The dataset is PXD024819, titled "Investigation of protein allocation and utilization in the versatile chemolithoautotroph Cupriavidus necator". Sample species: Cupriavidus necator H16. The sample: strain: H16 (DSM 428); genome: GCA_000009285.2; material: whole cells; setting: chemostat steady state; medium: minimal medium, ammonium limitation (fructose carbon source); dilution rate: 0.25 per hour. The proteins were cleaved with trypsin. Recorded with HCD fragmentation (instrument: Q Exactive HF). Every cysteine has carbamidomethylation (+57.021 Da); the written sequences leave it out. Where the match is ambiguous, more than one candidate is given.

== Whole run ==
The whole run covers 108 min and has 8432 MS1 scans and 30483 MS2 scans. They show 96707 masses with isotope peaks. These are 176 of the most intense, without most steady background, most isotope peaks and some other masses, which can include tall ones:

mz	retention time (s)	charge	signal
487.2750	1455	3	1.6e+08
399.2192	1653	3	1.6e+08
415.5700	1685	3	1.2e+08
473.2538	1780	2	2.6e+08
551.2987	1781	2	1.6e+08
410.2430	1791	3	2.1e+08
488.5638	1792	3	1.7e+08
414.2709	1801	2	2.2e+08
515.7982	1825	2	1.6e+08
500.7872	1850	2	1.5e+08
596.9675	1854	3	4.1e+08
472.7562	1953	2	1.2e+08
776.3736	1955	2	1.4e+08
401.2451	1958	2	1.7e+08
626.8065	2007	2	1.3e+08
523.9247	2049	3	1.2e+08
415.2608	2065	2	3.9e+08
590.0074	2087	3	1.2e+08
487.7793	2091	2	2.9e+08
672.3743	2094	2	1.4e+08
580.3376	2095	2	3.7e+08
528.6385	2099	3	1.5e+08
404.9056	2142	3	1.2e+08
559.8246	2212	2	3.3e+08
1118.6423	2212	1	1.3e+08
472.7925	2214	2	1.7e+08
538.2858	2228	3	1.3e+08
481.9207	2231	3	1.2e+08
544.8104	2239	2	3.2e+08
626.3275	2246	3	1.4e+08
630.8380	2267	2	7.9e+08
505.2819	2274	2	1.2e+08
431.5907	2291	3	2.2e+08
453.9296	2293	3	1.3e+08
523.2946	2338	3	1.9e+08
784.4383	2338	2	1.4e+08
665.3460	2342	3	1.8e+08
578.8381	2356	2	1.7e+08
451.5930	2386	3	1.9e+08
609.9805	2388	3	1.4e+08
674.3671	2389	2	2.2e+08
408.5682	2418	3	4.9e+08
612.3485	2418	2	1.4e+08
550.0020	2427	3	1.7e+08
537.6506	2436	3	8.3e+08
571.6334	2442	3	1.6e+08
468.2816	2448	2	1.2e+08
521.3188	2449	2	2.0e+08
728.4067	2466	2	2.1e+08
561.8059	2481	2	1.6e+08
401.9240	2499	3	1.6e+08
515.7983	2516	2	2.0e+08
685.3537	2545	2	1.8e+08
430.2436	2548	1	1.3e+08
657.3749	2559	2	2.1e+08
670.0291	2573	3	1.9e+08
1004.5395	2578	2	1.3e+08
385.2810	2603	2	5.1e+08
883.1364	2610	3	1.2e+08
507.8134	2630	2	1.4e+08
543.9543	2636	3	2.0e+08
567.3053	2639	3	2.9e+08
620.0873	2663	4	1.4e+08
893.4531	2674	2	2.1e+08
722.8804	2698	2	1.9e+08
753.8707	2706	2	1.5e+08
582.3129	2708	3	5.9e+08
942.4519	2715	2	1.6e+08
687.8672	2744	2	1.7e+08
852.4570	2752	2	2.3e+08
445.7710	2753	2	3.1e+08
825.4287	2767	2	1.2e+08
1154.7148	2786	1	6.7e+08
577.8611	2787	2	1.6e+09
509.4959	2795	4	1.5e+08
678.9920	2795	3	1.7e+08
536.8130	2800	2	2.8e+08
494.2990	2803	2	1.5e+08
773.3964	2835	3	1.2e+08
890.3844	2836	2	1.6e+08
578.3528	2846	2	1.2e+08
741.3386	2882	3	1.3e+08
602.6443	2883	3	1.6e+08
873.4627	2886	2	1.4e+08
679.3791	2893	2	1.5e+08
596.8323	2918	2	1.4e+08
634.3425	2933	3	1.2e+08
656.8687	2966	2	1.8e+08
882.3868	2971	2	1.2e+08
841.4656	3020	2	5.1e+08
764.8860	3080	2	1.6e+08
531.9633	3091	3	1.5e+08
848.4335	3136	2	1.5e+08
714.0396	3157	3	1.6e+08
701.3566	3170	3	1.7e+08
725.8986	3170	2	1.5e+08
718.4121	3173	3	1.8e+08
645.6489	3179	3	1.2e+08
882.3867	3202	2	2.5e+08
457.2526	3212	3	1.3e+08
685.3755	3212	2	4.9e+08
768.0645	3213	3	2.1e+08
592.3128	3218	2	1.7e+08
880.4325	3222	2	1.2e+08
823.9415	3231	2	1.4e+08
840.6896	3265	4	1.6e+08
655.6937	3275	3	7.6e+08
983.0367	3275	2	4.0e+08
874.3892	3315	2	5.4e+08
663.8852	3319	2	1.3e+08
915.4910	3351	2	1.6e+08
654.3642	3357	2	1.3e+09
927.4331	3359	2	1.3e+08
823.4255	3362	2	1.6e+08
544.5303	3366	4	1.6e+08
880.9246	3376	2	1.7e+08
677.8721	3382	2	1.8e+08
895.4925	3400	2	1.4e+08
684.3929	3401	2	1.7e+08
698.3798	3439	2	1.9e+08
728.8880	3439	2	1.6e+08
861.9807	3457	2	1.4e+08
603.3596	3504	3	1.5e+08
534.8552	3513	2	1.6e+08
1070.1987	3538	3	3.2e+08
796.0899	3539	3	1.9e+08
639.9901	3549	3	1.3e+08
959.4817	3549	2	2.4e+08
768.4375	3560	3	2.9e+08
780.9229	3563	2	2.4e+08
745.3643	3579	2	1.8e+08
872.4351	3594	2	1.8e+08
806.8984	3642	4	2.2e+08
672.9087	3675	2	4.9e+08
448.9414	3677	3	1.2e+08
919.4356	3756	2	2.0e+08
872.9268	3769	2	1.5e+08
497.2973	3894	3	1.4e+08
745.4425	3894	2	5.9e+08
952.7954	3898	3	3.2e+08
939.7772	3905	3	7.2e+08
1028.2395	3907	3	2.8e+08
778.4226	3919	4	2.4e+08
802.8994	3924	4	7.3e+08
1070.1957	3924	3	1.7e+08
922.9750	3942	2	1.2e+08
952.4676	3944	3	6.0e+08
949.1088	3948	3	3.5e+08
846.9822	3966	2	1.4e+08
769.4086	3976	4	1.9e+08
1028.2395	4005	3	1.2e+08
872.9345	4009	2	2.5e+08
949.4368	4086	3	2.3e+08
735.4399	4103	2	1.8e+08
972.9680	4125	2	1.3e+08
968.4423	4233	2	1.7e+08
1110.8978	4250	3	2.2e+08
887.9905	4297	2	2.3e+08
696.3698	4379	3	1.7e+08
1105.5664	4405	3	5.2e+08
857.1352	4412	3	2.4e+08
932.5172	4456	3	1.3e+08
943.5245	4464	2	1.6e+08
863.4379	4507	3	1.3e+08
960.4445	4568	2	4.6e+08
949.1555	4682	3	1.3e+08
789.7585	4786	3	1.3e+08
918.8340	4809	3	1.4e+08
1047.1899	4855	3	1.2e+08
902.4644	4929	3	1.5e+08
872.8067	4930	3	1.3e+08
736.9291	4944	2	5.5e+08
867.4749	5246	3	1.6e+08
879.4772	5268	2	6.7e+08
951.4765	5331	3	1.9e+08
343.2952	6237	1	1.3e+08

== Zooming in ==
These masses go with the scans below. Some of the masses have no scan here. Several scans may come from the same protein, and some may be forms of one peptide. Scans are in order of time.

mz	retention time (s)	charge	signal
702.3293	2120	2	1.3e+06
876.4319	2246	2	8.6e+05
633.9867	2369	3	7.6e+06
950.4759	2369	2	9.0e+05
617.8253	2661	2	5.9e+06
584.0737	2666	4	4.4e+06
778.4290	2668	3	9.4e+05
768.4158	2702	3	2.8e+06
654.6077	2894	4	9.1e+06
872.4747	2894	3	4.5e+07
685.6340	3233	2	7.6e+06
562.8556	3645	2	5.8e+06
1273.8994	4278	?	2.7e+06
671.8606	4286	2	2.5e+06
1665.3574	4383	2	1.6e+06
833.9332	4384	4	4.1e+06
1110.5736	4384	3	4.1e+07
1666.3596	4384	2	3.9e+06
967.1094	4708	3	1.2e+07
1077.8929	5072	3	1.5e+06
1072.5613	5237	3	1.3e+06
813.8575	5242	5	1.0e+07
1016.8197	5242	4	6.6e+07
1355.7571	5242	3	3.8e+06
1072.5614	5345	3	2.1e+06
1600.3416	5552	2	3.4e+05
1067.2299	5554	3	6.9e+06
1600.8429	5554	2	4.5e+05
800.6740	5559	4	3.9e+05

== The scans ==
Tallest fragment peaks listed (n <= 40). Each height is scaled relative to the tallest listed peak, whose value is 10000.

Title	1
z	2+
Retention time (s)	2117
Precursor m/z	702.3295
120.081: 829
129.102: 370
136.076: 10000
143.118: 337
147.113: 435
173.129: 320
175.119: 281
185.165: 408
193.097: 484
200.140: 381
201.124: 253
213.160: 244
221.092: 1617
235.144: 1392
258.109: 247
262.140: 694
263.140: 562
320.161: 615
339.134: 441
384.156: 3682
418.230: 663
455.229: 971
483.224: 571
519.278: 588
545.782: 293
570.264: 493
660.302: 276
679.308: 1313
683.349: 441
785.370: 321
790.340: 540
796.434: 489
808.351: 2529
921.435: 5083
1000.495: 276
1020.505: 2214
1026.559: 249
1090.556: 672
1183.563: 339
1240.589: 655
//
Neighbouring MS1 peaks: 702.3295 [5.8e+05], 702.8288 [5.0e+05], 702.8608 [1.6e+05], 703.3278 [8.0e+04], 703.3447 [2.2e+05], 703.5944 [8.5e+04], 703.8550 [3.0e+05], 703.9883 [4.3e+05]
Assignment: YGYVIECTGVDK (very high)
From: Glutamine--tRNA ligase (glnS, Q0K808)
Peak identities: 147.113 y1 | 262.140 y2 | 418.230 y4 | 519.278 y5 | 679.308 y6 | 808.351 y7 | 921.435 y8 | 1020.505 y9 | 1183.563 y10 | 1240.589 y11 | 221.092 b2 | 384.156 b3 | 483.224 b4 | 129.102 y1-H2O | 790.340 y7-H2O | 193.097 a2 | 455.229 a4 | 185.165 int. VI-CO | 213.160 int. VI | 235.144 int. YV-CO | 263.140 int. YV | 320.161 int. GYV | 136.076 immonium Y

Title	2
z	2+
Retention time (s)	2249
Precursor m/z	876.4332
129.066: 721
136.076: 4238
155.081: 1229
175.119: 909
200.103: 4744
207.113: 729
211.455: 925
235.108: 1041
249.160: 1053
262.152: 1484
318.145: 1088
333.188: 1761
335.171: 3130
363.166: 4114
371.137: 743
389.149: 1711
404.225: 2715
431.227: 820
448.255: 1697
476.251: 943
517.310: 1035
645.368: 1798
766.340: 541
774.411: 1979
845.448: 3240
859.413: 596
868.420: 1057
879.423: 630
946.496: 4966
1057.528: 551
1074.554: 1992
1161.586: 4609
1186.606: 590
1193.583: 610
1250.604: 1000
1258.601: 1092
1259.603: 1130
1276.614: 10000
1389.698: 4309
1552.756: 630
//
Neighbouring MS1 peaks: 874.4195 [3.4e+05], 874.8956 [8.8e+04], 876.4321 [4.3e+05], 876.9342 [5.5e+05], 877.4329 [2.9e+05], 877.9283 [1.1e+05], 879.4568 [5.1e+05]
Assignment: GAAYIDSQTAEQIAASR (very high)
From: Glutamine--tRNA ligase (glnS, Q0K808)
Peak identities: 175.119 y1 | 262.152 y2 | 333.188 y3 | 404.225 y4 | 517.310 y5 | 645.368 y6 | 774.411 y7 | 845.448 y8 | 946.496 y9 | 1074.554 y10 | 1161.586 y11 | 1276.614 y12 | 1389.698 y13 | 1552.756 y14 | 129.066 b2 | 200.103 b3 | 363.166 b4 | 476.251 b5 | 1057.528 y10-NH3 | 1258.601 y12-H2O | 335.171 a4 | 448.255 a5 | 207.113 int. AY-CO | 235.108 int. AY | 136.076 immonium Y | 1259.603 y12-H2O iso1

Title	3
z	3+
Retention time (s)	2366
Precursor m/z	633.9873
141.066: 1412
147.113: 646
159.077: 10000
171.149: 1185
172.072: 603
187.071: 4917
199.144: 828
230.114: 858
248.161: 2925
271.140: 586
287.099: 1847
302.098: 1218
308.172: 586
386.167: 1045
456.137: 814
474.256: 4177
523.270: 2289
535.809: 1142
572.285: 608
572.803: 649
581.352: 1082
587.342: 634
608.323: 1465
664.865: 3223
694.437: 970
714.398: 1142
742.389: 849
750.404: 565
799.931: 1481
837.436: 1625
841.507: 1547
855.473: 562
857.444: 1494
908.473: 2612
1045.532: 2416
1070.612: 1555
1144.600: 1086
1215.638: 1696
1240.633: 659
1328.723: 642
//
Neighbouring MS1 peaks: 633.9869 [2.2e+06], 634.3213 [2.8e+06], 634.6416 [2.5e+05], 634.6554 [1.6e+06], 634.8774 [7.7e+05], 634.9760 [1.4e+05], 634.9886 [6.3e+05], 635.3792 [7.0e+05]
Assignment: DADGNVIAVHASYLPETK (very high)
From: Glutamine--tRNA ligase (glnS, Q0K808)
Peak identities: 147.113 y1 | 248.161 y2 | 474.256 y4 | 587.342 y5 | 750.404 y6 | 837.436 y7 | 908.473 y8 | 1045.532 y9 | 523.270 y9++ | 1144.600 y10 | 572.803 y10++ | 1215.638 y11 | 608.323 y11++ | 1328.723 y12 | 664.865 y12++ | 714.398 y13++ | 799.931 y15++ | 857.444 y16++ | 187.071 b2 | 302.098 b3 | 456.137 b5-NH3 | 159.077 a2 | 172.072 int. GN | 271.140 int. GNV | 287.099 int. DGN | 308.172 int. AVH | 386.167 int. DGNV

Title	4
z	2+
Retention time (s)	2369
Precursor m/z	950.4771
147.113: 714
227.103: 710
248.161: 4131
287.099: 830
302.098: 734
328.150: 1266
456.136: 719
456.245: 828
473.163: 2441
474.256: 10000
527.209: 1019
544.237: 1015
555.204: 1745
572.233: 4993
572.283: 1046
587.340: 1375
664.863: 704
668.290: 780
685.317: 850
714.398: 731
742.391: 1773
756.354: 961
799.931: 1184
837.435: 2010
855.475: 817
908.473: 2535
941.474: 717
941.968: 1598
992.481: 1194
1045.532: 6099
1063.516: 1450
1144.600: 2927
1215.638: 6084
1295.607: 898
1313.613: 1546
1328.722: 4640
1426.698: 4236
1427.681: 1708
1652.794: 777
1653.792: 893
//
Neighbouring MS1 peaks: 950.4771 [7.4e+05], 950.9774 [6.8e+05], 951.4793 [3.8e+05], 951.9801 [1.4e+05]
The same neutral mass as scan 3, in a different charge state and at about the same time. Shared peaks include scan 3's y8, y9, y10, y11, y12, y12++, y13++ and y15++.
Assignment: DADGNVIAVHASYLPETK (very high)
From: Glutamine--tRNA ligase (glnS, Q0K808)
Peak identities: 147.113 y1 | 248.161 y2 | 474.256 y4 | 587.340 y5 | 837.435 y7 | 908.473 y8 | 1045.532 y9 | 1144.600 y10 | 1215.638 y11 | 1328.722 y12 | 664.863 y12++ | 714.398 y13++ | 799.931 y15++ | 302.098 b3 | 473.163 b5 | 572.233 b6 | 685.317 b7 | 756.354 b8 | 992.481 b10 | 1063.516 b11 | 1313.613 b13 | 1426.698 b14 | 1652.794 b16 | 456.245 y4-H2O | 456.136 b5-NH3 | 555.204 b6-NH3 | 668.290 b7-NH3 | 1295.607 b13-H2O | 544.237 a6 | 941.474 precursor-H2O++ | 941.968 precursor-NH3++ | 227.103 int. PE | 287.099 int. DGN | 328.150 int. PET | 1653.792 b16 iso1

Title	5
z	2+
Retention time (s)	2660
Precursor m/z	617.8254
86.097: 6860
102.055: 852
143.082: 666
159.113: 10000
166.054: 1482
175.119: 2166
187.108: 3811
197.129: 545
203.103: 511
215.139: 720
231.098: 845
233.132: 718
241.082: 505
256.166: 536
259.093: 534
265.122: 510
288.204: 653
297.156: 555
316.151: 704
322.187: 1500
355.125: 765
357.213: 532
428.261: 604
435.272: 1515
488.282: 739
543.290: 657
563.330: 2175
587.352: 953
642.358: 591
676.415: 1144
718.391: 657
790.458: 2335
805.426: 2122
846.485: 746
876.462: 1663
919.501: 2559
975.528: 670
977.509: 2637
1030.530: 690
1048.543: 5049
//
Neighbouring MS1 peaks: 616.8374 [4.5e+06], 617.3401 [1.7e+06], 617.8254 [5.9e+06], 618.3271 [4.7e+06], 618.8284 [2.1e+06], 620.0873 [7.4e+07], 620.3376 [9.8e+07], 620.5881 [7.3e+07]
Assignment: SVEENLQLFR (very high)
From: Glutamine--tRNA ligase (glnS, Q0K808)
Peak identities: 175.119 y1 | 322.187 y2 | 435.272 y3 | 563.330 y4 | 676.415 y5 | 790.458 y6 | 919.501 y7 | 1048.543 y8 | 187.108 b2 | 316.151 b3 | 1030.530 y8-H2O | 159.113 a2 | 231.098 int. EE-CO | 241.082 int. EE-H2O | 259.093 int. EE | 86.097 immonium L/I | 102.055 immonium E
Likely co-fragmented peptide: AAITASMVAELR, charge 2, m/z 616.84; its peaks: 143.082 b2 | 256.166 b3 | 288.204 y2 | 357.213 b4 | 488.282 y4 | 587.352 y5 | 718.391 y6 | 805.426 y7 | 876.462 y8 | 977.509 y9

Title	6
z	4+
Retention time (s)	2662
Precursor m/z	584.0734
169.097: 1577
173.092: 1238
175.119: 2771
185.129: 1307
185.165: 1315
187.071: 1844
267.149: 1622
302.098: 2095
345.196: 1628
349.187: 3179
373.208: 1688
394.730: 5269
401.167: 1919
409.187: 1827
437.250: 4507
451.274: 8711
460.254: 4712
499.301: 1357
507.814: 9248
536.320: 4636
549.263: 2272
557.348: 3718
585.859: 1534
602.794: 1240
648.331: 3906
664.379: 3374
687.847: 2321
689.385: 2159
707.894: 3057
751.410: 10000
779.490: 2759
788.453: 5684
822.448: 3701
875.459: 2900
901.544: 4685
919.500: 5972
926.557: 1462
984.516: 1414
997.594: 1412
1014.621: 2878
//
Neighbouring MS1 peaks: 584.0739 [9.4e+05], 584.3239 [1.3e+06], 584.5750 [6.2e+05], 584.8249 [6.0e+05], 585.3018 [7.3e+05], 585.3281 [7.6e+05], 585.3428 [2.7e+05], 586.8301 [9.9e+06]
Assignment: GHRPGLAVILVGEDPASQVYVR (very high)
From: Bifunctional protein FolD (folD, Q0KBW5)
Peak identities: 175.119 y1 | 437.250 y3 | 536.320 y4 | 664.379 y5 | 751.410 y6 | 822.448 y7 | 919.500 y8 | 460.254 y8++ | 689.385 b7 | 345.196 b7++ | 788.453 b8 | 394.730 b8++ | 901.544 b9 | 451.274 b9++ | 1014.621 b10 | 507.814 b10++ | 557.348 b11++ | 585.859 b12++ | 707.894 b14++ | 997.594 b10-NH3 | 499.301 b10-NH3++ | 169.097 int. PA | 185.129 int. LA | 187.071 int. GE | 302.098 int. GED | 401.167 int. VGED

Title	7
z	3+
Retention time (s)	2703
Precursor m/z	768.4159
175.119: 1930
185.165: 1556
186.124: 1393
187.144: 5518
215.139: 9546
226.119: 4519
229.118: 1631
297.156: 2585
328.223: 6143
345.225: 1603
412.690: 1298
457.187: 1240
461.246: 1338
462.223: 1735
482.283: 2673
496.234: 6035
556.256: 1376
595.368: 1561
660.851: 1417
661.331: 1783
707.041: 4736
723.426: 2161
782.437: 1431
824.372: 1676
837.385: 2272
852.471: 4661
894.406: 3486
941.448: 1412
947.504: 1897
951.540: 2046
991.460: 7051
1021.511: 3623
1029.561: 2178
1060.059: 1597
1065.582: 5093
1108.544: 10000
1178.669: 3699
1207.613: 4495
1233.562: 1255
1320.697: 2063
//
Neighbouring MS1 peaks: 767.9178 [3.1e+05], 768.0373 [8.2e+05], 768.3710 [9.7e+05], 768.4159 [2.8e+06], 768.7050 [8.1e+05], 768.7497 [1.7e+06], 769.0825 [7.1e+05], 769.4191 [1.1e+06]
Assignment: ALPQACVGAGTVLNVEQLHAVR (very high)
From: 2-dehydro-3-deoxy-phosphogluconate aldolase (eda, Q0K1X1)
Peak identities: 175.119 y1 | 345.225 y3 | 482.283 y4 | 595.368 y5 | 723.426 y6 | 852.471 y7 | 951.540 y8 | 1065.582 y9 | 1178.669 y10 | 782.437 y15++ | 947.504 y18++ | 1060.059 y20++ | 707.041 y20+++ | 1108.544 b12-NH3 | 297.156 int. PQA | 457.187 int. PQAC | 556.256 int. PQACV

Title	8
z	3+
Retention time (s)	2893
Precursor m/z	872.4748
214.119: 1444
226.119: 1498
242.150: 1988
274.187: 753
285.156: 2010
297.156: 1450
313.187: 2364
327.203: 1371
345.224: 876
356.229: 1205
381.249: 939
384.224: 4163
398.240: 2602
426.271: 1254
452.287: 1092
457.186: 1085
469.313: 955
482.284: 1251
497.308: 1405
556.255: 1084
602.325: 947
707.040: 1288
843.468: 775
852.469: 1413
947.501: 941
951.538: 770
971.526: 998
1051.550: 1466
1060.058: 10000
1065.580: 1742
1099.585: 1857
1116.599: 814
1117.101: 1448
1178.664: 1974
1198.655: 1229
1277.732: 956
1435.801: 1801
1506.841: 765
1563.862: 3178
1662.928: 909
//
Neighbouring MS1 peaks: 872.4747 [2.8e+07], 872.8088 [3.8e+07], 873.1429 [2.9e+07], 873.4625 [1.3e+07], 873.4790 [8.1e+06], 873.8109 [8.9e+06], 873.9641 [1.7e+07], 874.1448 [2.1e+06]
Relative to scan 7, the neutral mass is about 312.18 Da heavier. The peaks in common include scan 7's y3, y4, y7, y8, y9, y10, y18++ and y20++.
Assignment: AVAAALPQACVGAGTVLNVEQLHAVR (very high)
From: 2-dehydro-3-deoxy-phosphogluconate aldolase (eda, Q0K1X1)
Peak identities: 274.187 y2 | 345.224 y3 | 482.284 y4 | 852.469 y7 | 951.538 y8 | 1065.580 y9 | 1178.664 y10 | 1277.732 y11 | 1435.801 y13 | 1506.841 y14 | 1563.862 y15 | 1662.928 y16 | 947.501 y18++ | 1060.058 y20++ | 1116.599 y21++ | 242.150 b3 | 313.187 b4 | 384.224 b5 | 497.308 b6 | 1051.550 y20-NH3++ | 356.229 a5 | 469.313 a6 | 214.119 int. NV | 226.119 int. PQ | 285.156 int. VGAG | 297.156 int. PQA | 327.203 int. VLN | 426.271 int. VLNV | 457.186 int. PQAC | 556.255 int. PQACV | 1117.101 y21++ iso1
Likely co-fragmented peptide: GLTFEVQQQLGDGVVR, charge 2, m/z 873.46; its peaks: 602.325 y6 | 843.468 y8 | 971.526 y9 | 1099.585 y10 | 1198.655 y11

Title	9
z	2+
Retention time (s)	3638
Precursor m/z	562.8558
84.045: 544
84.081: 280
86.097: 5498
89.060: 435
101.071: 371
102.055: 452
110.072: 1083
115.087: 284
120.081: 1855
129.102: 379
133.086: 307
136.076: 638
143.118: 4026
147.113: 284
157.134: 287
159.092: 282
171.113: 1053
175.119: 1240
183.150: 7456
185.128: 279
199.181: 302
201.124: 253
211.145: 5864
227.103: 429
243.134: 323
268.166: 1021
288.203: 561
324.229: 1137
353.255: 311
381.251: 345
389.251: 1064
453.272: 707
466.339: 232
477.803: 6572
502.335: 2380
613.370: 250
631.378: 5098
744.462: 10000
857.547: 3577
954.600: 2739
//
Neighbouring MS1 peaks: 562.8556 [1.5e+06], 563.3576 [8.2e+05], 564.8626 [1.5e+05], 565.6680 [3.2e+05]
Assignment: GLPLLEITLR (very high)
From: 2-dehydro-3-deoxy-phosphogluconate aldolase (eda, Q0K1X1)
Peak identities: 175.119 y1 | 288.203 y2 | 389.251 y3 | 502.335 y4 | 631.378 y5 | 744.462 y6 | 857.547 y7 | 954.600 y8 | 477.803 y8++ | 171.113 b2 | 268.166 b3 | 381.251 b4 | 613.370 y5-H2O | 143.118 a2 | 353.255 a4 | 183.150 int. LP-CO | 211.145 int. LP | 243.134 int. LE | 324.229 int. LPL | 453.272 int. PLLE | 84.045 immonium E-H2O | 86.097 immonium L/I | 102.055 immonium E

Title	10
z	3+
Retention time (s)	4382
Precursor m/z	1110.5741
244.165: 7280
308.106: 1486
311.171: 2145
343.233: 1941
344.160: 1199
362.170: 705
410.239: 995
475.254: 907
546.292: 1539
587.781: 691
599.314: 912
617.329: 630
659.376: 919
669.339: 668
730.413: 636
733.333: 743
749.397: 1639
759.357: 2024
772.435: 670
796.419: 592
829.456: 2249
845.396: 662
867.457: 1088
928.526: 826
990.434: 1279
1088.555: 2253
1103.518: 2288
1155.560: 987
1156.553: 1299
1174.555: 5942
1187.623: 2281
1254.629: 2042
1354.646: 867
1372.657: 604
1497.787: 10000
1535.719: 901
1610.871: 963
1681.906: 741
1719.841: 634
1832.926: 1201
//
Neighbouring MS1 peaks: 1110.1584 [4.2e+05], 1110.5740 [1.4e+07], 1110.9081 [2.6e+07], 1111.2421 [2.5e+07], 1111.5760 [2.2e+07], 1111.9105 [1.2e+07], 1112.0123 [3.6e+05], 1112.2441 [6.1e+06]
Assignment: FCPTGGIDAALAPTYLALPNVVCVGGSWVVPK (very high)
From: 2-dehydro-3-deoxy-phosphogluconate aldolase (eda, Q0K1X1)
Peak identities: 244.165 y2 | 343.233 y3 | 772.435 y7 | 829.456 y8 | 928.526 y9 | 1088.555 y10 | 1187.623 y11 | 1497.787 y14 | 749.397 y14++ | 1610.871 y15 | 1681.906 y16 | 308.106 b2 | 733.333 b7 | 990.434 b10 | 1103.518 b11 | 1174.555 b12 | 1372.657 b14 | 1535.719 b15 | 1719.841 b17 | 1832.926 b18 | 1156.553 b12-H2O | 1354.646 b14-H2O | 311.171 int. PNV | 344.160 int. PTY-H2O | 362.170 int. PTY | 410.239 int. PNVV | 475.254 int. PTYL | 546.292 int. PTYLA | 659.376 int. PTYLAL | 669.339 int. PNVVCV

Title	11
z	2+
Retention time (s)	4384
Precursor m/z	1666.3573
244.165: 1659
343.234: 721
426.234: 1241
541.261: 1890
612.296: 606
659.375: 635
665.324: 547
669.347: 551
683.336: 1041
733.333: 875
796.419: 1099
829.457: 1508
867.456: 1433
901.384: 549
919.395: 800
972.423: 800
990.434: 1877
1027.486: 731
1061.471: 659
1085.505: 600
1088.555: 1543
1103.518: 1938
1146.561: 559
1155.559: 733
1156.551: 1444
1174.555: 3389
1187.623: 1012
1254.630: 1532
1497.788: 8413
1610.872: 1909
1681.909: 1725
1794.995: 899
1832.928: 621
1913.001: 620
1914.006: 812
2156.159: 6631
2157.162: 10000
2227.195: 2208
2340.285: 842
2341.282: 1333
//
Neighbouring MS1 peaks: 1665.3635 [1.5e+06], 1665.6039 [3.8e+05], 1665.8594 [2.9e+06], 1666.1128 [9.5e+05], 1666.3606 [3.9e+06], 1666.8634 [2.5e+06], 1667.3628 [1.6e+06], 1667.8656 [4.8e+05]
Assignment: FCPTGGIDAALAPTYLALPNVVCVGGSWVVPK with an M+2 precursor (high)
From: 2-dehydro-3-deoxy-phosphogluconate aldolase (eda, Q0K1X1)
Peak identities: 244.165 y2 | 343.234 y3 | 829.457 y8 | 1088.555 y10 | 1187.623 y11 | 1497.788 y14 | 1610.872 y15 | 1681.909 y16 | 1794.995 y17 | 2156.159 y20 | 2227.195 y21 | 2340.285 y22 | 733.333 b7 | 919.395 b9 | 990.434 b10 | 1103.518 b11 | 1174.555 b12 | 1832.928 b18 | 901.384 b9-H2O | 972.423 b10-H2O | 1085.505 b11-H2O | 1156.551 b12-H2O | 1146.561 a12 | 426.234 int. PTGGI | 541.261 int. PTGGID | 659.375 int. PTYLAL | 2157.162 y20 iso1 | 2341.282 y22 iso1

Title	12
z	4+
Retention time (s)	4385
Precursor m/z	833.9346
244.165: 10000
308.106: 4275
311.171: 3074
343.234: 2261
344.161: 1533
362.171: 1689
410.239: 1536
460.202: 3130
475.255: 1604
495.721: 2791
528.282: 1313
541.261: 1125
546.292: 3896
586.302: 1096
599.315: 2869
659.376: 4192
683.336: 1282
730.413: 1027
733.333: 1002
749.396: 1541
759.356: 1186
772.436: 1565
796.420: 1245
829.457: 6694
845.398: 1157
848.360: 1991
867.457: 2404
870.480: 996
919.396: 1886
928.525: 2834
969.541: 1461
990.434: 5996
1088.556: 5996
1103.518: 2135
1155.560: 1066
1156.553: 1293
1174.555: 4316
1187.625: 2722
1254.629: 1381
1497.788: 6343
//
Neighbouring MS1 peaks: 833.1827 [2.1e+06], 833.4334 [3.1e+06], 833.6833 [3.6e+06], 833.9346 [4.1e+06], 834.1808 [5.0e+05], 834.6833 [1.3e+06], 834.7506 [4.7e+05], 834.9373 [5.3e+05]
Assignment: FCPTGGIDAALAPTYLALPNVVCVGGSWVVPK with an M+3 precursor (high)
From: 2-dehydro-3-deoxy-phosphogluconate aldolase (eda, Q0K1X1)
Peak identities: 244.165 y2 | 343.234 y3 | 772.436 y7 | 829.457 y8 | 928.525 y9 | 1088.556 y10 | 1187.625 y11 | 1497.788 y14 | 749.396 y14++ | 308.106 b2 | 733.333 b7 | 848.360 b8 | 919.396 b9 | 990.434 b10 | 1103.518 b11 | 1174.555 b12 | 1156.553 b12-H2O | 311.171 int. PNV | 344.161 int. PTY-H2O | 362.171 int. PTY | 410.239 int. PNVV | 475.255 int. PTYL | 541.261 int. PTGGID | 546.292 int. PTYLA | 659.376 int. PTYLAL

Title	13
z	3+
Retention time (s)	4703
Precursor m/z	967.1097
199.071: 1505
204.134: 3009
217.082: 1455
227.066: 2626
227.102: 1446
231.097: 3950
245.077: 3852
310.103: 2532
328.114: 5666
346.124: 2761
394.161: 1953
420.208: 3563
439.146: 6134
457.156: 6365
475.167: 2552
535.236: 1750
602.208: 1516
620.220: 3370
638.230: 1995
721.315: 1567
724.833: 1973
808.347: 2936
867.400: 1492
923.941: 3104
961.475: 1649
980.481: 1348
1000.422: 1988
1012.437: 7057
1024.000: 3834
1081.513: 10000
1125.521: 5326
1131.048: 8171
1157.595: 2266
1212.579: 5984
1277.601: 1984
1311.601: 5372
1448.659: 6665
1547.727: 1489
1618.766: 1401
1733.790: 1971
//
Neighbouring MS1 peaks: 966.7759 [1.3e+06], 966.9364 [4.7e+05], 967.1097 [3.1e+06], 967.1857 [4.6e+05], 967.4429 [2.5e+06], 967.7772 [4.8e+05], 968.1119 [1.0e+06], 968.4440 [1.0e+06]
Assignment: EDTEYVDSIIDAVHWLGFSWDSEGK with an M+1 precursor (very high)
From: Glutamine--tRNA ligase (glnS, Q0K808)
Peak identities: 204.134 y2 | 420.208 y4 | 535.236 y5 | 721.315 y6 | 808.347 y7 | 1012.437 y9 | 1125.521 y10 | 1311.601 y11 | 1448.659 y12 | 724.833 y12++ | 1547.727 y13 | 1618.766 y14 | 1733.790 y15 | 867.400 y15++ | 923.941 y16++ | 980.481 y17++ | 1024.000 y18++ | 1081.513 y19++ | 1131.048 y20++ | 1212.579 y21++ | 245.077 b2 | 346.124 b3 | 475.167 b4 | 638.230 b5 | 227.066 b2-H2O | 328.114 b3-H2O | 457.156 b4-H2O | 620.220 b5-H2O | 217.082 a2 | 231.097 int. TE | 394.161 int. TEY

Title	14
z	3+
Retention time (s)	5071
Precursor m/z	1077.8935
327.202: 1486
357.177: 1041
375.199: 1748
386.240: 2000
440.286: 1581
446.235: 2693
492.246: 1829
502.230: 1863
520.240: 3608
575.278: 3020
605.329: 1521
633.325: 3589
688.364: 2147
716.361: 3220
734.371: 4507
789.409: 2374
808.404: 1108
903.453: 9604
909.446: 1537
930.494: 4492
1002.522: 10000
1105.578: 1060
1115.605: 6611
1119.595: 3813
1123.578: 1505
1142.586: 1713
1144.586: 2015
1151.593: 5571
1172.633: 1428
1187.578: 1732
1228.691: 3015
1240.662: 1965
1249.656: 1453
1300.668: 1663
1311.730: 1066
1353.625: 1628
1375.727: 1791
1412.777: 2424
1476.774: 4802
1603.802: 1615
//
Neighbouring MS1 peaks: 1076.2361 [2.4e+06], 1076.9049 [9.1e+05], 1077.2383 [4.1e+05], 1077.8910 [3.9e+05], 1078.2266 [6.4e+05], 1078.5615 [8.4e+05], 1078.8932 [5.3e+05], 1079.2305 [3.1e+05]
Assignment: EVAGYITPVPGGVGPM(+15.99)TITM(+15.99)LLVNTLEAAER (very high)
From: Bifunctional protein FolD (folD, Q0KBW5)
Peak identities: 375.199 y3 | 446.235 y4 | 575.278 y5 | 688.364 y6 | 789.409 y7 | 903.453 y8 | 1002.522 y9 | 1115.605 y10 | 1228.691 y11 | 1375.727 y12 | 1476.774 y13 | 1151.593 y22++ | 1249.656 y24++ | 357.177 b4 | 520.240 b5 | 633.325 b6 | 734.371 b7 | 930.494 b9 | 1240.662 b13 | 1311.730 y12-CH4SO | 1412.777 y13-CH4SO | 1119.595 y22-CH4SO++ | 1142.586 y22-H2O++ | 502.230 b5-H2O | 716.361 b7-H2O | 1123.578 b12-H2O | 492.246 a5 | 605.329 a6 | 327.202 int. LVN | 440.286 int. LLVN

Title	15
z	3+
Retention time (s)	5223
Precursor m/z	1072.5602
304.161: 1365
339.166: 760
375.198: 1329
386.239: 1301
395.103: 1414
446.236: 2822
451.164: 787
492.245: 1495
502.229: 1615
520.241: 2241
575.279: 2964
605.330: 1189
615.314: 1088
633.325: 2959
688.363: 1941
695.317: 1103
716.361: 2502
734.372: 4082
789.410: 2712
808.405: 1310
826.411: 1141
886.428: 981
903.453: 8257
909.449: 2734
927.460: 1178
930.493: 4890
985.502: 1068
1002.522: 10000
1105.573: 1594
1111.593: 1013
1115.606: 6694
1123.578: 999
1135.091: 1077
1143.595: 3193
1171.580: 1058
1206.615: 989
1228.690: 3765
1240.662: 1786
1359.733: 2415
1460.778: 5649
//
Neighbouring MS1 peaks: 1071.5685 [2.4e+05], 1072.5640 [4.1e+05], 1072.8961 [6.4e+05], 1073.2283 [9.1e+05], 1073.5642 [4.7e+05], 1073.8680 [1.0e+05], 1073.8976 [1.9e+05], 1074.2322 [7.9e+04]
Compared with scan 14, this peptide measures about 16.00 Da lighter. The peaks in common include scan 14's y4, y5, y6, y7, y8, y9, y10 and y11. Moved by the same mass, divided by the ion's charge: scan 14's y12 to 1359.733, y13 to 1460.778, y22++ to 1143.595.
Assignment: EVAGYITPVPGGVGPM(+15.99)TITMLLVNTLEAAER (very high)
From: Bifunctional protein FolD (folD, Q0KBW5)
Peak identities: 304.161 y2 | 375.198 y3 | 446.236 y4 | 575.279 y5 | 688.363 y6 | 789.410 y7 | 903.453 y8 | 1002.522 y9 | 1115.606 y10 | 1228.690 y11 | 1359.733 y12 | 1460.778 y13 | 1143.595 y22++ | 520.241 b5 | 633.325 b6 | 734.372 b7 | 930.493 b9 | 1240.662 b13 | 886.428 y8-NH3 | 985.502 y9-NH3 | 1111.593 y22-CH4SO++ | 1135.091 y22-NH3++ | 339.166 b4-H2O | 502.229 b5-H2O | 615.314 b6-H2O | 716.361 b7-H2O | 1123.578 b12-H2O | 492.245 a5 | 605.330 a6

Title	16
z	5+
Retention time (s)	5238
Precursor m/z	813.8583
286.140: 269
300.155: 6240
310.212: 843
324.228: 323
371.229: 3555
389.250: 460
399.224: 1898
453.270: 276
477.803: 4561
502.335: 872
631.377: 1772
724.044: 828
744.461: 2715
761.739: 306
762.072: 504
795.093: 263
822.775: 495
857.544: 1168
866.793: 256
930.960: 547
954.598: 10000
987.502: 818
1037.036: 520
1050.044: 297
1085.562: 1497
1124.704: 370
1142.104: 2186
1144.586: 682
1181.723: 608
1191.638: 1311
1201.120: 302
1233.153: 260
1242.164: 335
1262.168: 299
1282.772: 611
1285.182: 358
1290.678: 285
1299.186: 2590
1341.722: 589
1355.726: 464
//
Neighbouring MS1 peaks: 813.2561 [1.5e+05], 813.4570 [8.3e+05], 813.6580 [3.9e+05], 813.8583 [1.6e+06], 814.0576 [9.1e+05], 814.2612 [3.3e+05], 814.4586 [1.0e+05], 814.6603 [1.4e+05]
Assignment: LADVPVIPVLEFHSVDEALHVSEALVTGGLPLLEITLR with an M+3 precursor (high)
From: 2-dehydro-3-deoxy-phosphogluconate aldolase (eda, Q0K1X1)
Peak identities: 389.250 y3 | 502.335 y4 | 631.377 y5 | 744.461 y6 | 857.544 y7 | 954.598 y8 | 477.803 y8++ | 1124.704 y10 | 1181.723 y11 | 1282.772 y12 | 300.155 b3 | 399.224 b4 | 371.229 a4 | 286.140 int. ADV | 310.212 int. PVI | 324.228 int. LPL | 453.270 int. PLLE

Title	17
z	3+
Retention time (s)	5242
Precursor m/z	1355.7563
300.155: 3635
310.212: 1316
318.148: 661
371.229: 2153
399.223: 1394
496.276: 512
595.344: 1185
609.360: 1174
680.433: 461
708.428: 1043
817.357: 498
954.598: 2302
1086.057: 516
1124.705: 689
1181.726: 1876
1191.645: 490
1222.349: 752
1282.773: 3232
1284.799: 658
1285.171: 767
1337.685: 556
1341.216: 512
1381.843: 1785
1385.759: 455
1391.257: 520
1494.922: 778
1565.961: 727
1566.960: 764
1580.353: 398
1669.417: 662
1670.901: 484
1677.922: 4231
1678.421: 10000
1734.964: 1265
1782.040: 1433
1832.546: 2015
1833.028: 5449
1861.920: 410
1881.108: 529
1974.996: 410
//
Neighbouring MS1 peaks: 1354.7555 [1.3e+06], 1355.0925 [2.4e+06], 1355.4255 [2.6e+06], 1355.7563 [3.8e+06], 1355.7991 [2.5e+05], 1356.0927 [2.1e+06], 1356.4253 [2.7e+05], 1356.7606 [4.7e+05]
Assignment: LADVPVIPVLEFHSVDEALHVSEALVTGGLPLLEITLR with an M+3 precursor (high)
From: 2-dehydro-3-deoxy-phosphogluconate aldolase (eda, Q0K1X1)
Peak identities: 954.598 y8 | 1124.705 y10 | 1181.726 y11 | 1282.773 y12 | 1381.843 y13 | 1494.922 y14 | 1565.961 y15 | 1782.040 y17 | 1881.108 y18 | 1677.922 y31++ | 300.155 b3 | 399.223 b4 | 496.276 b5 | 595.344 b6 | 708.428 b7 | 1341.216 b25++ | 1669.417 y31-NH3++ | 371.229 a4 | 680.433 a7 | 310.212 int. PVI | 1566.960 y15 iso1 | 1678.421 y31++ iso1

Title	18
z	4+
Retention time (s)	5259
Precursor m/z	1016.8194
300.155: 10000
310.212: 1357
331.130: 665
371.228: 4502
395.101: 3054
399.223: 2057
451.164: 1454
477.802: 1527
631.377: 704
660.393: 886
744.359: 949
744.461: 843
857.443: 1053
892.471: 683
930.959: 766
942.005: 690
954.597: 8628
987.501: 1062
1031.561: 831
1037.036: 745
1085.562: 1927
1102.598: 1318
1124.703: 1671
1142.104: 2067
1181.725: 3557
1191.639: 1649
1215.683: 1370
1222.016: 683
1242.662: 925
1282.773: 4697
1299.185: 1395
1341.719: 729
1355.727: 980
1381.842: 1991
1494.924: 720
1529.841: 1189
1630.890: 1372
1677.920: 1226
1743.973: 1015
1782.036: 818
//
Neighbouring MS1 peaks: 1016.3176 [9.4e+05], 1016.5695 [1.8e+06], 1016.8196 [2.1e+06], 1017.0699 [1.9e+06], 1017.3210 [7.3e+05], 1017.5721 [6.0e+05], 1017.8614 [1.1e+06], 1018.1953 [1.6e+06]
Assignment: LADVPVIPVLEFHSVDEALHVSEALVTGGLPLLEITLR with an M+2 precursor (high)
From: 2-dehydro-3-deoxy-phosphogluconate aldolase (eda, Q0K1X1)
Peak identities: 631.377 y5 | 744.461 y6 | 954.597 y8 | 477.802 y8++ | 1124.703 y10 | 1181.725 y11 | 1282.773 y12 | 1381.842 y13 | 1494.924 y14 | 1782.036 y17 | 1677.920 y31++ | 1222.016 y34+++ | 300.155 b3 | 399.223 b4 | 371.228 a4 | 310.212 int. PVI

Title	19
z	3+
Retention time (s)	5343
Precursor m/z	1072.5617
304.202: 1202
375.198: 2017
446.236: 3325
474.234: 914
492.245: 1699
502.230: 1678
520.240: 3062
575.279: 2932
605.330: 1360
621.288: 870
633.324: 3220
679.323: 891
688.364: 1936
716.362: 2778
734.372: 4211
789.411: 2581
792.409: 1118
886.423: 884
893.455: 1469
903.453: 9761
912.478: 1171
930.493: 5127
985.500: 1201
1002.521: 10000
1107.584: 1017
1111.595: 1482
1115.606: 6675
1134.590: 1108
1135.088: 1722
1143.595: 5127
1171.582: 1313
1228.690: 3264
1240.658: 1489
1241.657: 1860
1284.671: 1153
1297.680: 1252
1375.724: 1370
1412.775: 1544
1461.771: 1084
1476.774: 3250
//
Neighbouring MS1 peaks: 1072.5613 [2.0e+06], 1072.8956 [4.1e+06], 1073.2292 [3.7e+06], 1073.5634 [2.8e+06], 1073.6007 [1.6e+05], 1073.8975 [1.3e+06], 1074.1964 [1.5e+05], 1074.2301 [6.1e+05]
The same precursor as scan 15, but 2 min later. A modification may sit on another residue here, which would move the fragments between the two sites. The peaks in common include that scan's y5, y6, y7, y8, y9, y10, y11 and y22++.
Assignment: EVAGYITPVPGGVGPMTITM(+15.99)LLVNTLEAAER (very high)
From: Bifunctional protein FolD (folD, Q0KBW5)
Peak identities: 375.198 y3 | 446.236 y4 | 575.279 y5 | 688.364 y6 | 789.411 y7 | 903.453 y8 | 1002.521 y9 | 1115.606 y10 | 1228.690 y11 | 1375.724 y12 | 1476.774 y13 | 1143.595 y22++ | 1241.657 y24++ | 520.240 b5 | 633.324 b6 | 734.372 b7 | 930.493 b9 | 1240.658 b13 | 1297.680 b14 | 886.423 y8-NH3 | 985.500 y9-NH3 | 1412.775 y13-CH4SO | 1111.595 y22-CH4SO++ | 1134.590 y22-H2O++ | 1135.088 y22-NH3++ | 502.230 b5-H2O | 716.362 b7-H2O | 912.478 b9-H2O | 492.245 a5 | 605.330 a6

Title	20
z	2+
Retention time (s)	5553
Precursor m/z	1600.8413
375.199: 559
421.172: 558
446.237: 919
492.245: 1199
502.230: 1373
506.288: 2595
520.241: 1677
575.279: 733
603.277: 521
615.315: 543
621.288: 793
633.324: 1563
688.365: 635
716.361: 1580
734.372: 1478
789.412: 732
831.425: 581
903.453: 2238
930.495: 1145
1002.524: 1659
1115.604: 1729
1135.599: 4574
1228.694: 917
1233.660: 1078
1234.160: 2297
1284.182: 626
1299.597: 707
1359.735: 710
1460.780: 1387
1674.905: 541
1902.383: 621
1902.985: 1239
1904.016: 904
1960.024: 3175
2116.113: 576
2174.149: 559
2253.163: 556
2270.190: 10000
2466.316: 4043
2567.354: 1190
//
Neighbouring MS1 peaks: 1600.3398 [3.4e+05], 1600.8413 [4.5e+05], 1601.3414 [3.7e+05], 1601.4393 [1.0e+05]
Assignment: EVAGYITPVPGGVGPMTITMLLVNTLEAAER with an M+1 precursor (very high)
From: Bifunctional protein FolD (folD, Q0KBW5)
Peak identities: 375.199 y3 | 446.237 y4 | 575.279 y5 | 688.365 y6 | 789.412 y7 | 903.453 y8 | 1002.524 y9 | 1115.604 y10 | 1228.694 y11 | 1359.735 y12 | 1460.780 y13 | 1674.905 y15 | 1960.024 y18 | 2116.113 y20 | 2270.190 y22 | 1135.599 y22++ | 2466.316 y24 | 1233.660 y24++ | 2567.354 y25 | 1284.182 y25++ | 520.241 b5 | 633.324 b6 | 734.372 b7 | 831.425 b8 | 930.495 b9 | 2253.163 y22-NH3 | 502.230 b5-H2O | 615.315 b6-H2O | 716.361 b7-H2O | 492.245 a5 | 1234.160 y24++ iso1

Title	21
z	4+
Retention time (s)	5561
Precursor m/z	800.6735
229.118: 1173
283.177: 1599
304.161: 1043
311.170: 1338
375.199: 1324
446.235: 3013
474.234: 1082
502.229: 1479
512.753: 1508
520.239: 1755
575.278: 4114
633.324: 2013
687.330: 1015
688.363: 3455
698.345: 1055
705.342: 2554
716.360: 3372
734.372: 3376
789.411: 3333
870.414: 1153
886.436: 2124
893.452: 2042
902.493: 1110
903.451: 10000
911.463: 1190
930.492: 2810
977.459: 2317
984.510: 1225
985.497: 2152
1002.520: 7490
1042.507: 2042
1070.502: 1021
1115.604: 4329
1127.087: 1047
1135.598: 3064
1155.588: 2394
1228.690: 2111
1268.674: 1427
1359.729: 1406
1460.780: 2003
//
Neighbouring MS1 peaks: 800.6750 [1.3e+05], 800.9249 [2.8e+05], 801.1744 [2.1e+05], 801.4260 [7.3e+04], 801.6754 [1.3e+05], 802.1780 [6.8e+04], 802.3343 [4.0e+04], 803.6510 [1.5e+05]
Relative to scan 15, this peptide measures about 15.99 Da lighter. Shared peaks include scan 15's y6, y7, y8, y9, y10, y11, y12 and y13. Moved by the same mass, divided by the ion's charge: that scan's y22++ to 1135.598.
Assignment: EVAGYITPVPGGVGPMTITMLLVNTLEAAER (very high)
From: Bifunctional protein FolD (folD, Q0KBW5)
Peak identities: 304.161 y2 | 375.199 y3 | 446.235 y4 | 575.278 y5 | 688.363 y6 | 789.411 y7 | 903.451 y8 | 1002.520 y9 | 1115.604 y10 | 1228.690 y11 | 1359.729 y12 | 1460.780 y13 | 1135.598 y22++ | 229.118 b2 | 520.239 b5 | 633.324 b6 | 734.372 b7 | 930.492 b9 | 984.510 y9-H2O | 985.497 y9-NH3 | 1127.087 y22-NH3++ | 502.229 b5-H2O | 716.360 b7-H2O | 902.493 a9 | 311.170 int. VPGG

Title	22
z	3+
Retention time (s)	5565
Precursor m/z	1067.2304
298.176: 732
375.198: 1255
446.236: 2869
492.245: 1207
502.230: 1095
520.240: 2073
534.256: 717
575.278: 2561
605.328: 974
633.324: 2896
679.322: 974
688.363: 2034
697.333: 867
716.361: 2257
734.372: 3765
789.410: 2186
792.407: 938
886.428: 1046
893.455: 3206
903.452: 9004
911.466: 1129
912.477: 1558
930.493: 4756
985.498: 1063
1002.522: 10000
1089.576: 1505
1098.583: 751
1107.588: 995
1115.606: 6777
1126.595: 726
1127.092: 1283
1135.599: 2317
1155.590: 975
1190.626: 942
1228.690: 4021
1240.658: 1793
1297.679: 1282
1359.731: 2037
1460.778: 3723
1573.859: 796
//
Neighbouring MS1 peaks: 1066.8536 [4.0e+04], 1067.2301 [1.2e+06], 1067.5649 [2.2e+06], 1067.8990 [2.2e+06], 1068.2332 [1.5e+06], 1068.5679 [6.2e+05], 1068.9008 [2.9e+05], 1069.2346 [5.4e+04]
Same neutral mass as scan 21, in a different charge state and at about the same time. Recurring here: scan 21's y7, y8, y9, y10, y11, y12, y13 and y22++.
Assignment: EVAGYITPVPGGVGPMTITMLLVNTLEAAER (very high)
From: Bifunctional protein FolD (folD, Q0KBW5)
Peak identities: 375.198 y3 | 446.236 y4 | 575.278 y5 | 688.363 y6 | 789.410 y7 | 903.452 y8 | 1002.522 y9 | 1115.606 y10 | 1228.690 y11 | 1359.731 y12 | 1460.778 y13 | 1573.859 y14 | 1135.599 y22++ | 520.240 b5 | 633.324 b6 | 734.372 b7 | 930.493 b9 | 1240.658 b13 | 1297.679 b14 | 886.428 y8-NH3 | 985.498 y9-NH3 | 1098.583 y10-NH3 | 1126.595 y22-H2O++ | 1127.092 y22-NH3++ | 502.230 b5-H2O | 716.361 b7-H2O | 912.477 b9-H2O | 492.245 a5 | 605.328 a6 | 298.176 int. TPV

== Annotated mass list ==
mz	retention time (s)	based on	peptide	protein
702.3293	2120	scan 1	YGYVIECTGVDK	glnS
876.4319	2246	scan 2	GAAYIDSQTAEQIAASR	glnS
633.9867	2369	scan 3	DADGNVIAVHASYLPETK	glnS
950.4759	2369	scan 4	DADGNVIAVHASYLPETK	glnS
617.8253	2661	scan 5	SVEENLQLFR	glnS
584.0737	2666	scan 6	GHRPGLAVILVGEDPASQVYVR	folD
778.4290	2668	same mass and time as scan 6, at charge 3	GHRPGLAVILVGEDPASQVYVR	folD
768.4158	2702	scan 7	ALPQACVGAGTVLNVEQLHAVR	eda
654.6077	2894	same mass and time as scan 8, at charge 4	AVAAALPQACVGAGTVLNVEQLHAVR	eda
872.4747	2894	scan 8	AVAAALPQACVGAGTVLNVEQLHAVR	eda
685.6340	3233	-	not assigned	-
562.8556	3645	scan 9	GLPLLEITLR	eda
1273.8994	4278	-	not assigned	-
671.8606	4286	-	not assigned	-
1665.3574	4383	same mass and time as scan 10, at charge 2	FCPTGGIDAALAPTYLALPNVVCVGGSWVVPK	eda
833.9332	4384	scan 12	FCPTGGIDAALAPTYLALPNVVCVGGSWVVPK with an M+3 precursor	eda
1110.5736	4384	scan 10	FCPTGGIDAALAPTYLALPNVVCVGGSWVVPK	eda
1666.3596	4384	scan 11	FCPTGGIDAALAPTYLALPNVVCVGGSWVVPK with an M+2 precursor	eda
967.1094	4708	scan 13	EDTEYVDSIIDAVHWLGFSWDSEGK with an M+1 precursor	glnS
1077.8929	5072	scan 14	EVAGYITPVPGGVGPM(+15.99)TITM(+15.99)LLVNTLEAAER	folD
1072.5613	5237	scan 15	EVAGYITPVPGGVGPM(+15.99)TITMLLVNTLEAAER	folD
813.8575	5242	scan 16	LADVPVIPVLEFHSVDEALHVSEALVTGGLPLLEITLR with an M+3 precursor	eda
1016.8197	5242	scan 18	LADVPVIPVLEFHSVDEALHVSEALVTGGLPLLEITLR with an M+2 precursor	eda
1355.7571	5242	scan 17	LADVPVIPVLEFHSVDEALHVSEALVTGGLPLLEITLR with an M+3 precursor	eda
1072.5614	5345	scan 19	EVAGYITPVPGGVGPMTITM(+15.99)LLVNTLEAAER	folD
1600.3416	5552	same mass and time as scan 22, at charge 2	EVAGYITPVPGGVGPMTITMLLVNTLEAAER	folD
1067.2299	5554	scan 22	EVAGYITPVPGGVGPMTITMLLVNTLEAAER	folD
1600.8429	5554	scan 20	EVAGYITPVPGGVGPMTITMLLVNTLEAAER with an M+1 precursor	folD
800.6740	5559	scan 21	EVAGYITPVPGGVGPMTITMLLVNTLEAAER	folD

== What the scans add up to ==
- Scans 1, 2, 3, 4, 5 and 13: 5 peptides of Glutamine--tRNA ligase (glnS, Q0K808). These scans cover residues 91-115, 144-160, 176-185 and 446-475 of its 585 residues.
- Scans 6, 14, 15, 19, 20, 21 and 22: 2 peptides of Bifunctional protein FolD (folD, Q0KBW5). These scans cover residues 30-51 and 250-280 of its 283 residues.
- Scans 7, 8, 9, 10, 11, 12, 16, 17 and 18: 5 peptides of 2-dehydro-3-deoxy-phosphogluconate aldolase (eda, Q0K1X1). These scans cover residues 12-49, 59-84 and 158-189 of its 214 residues.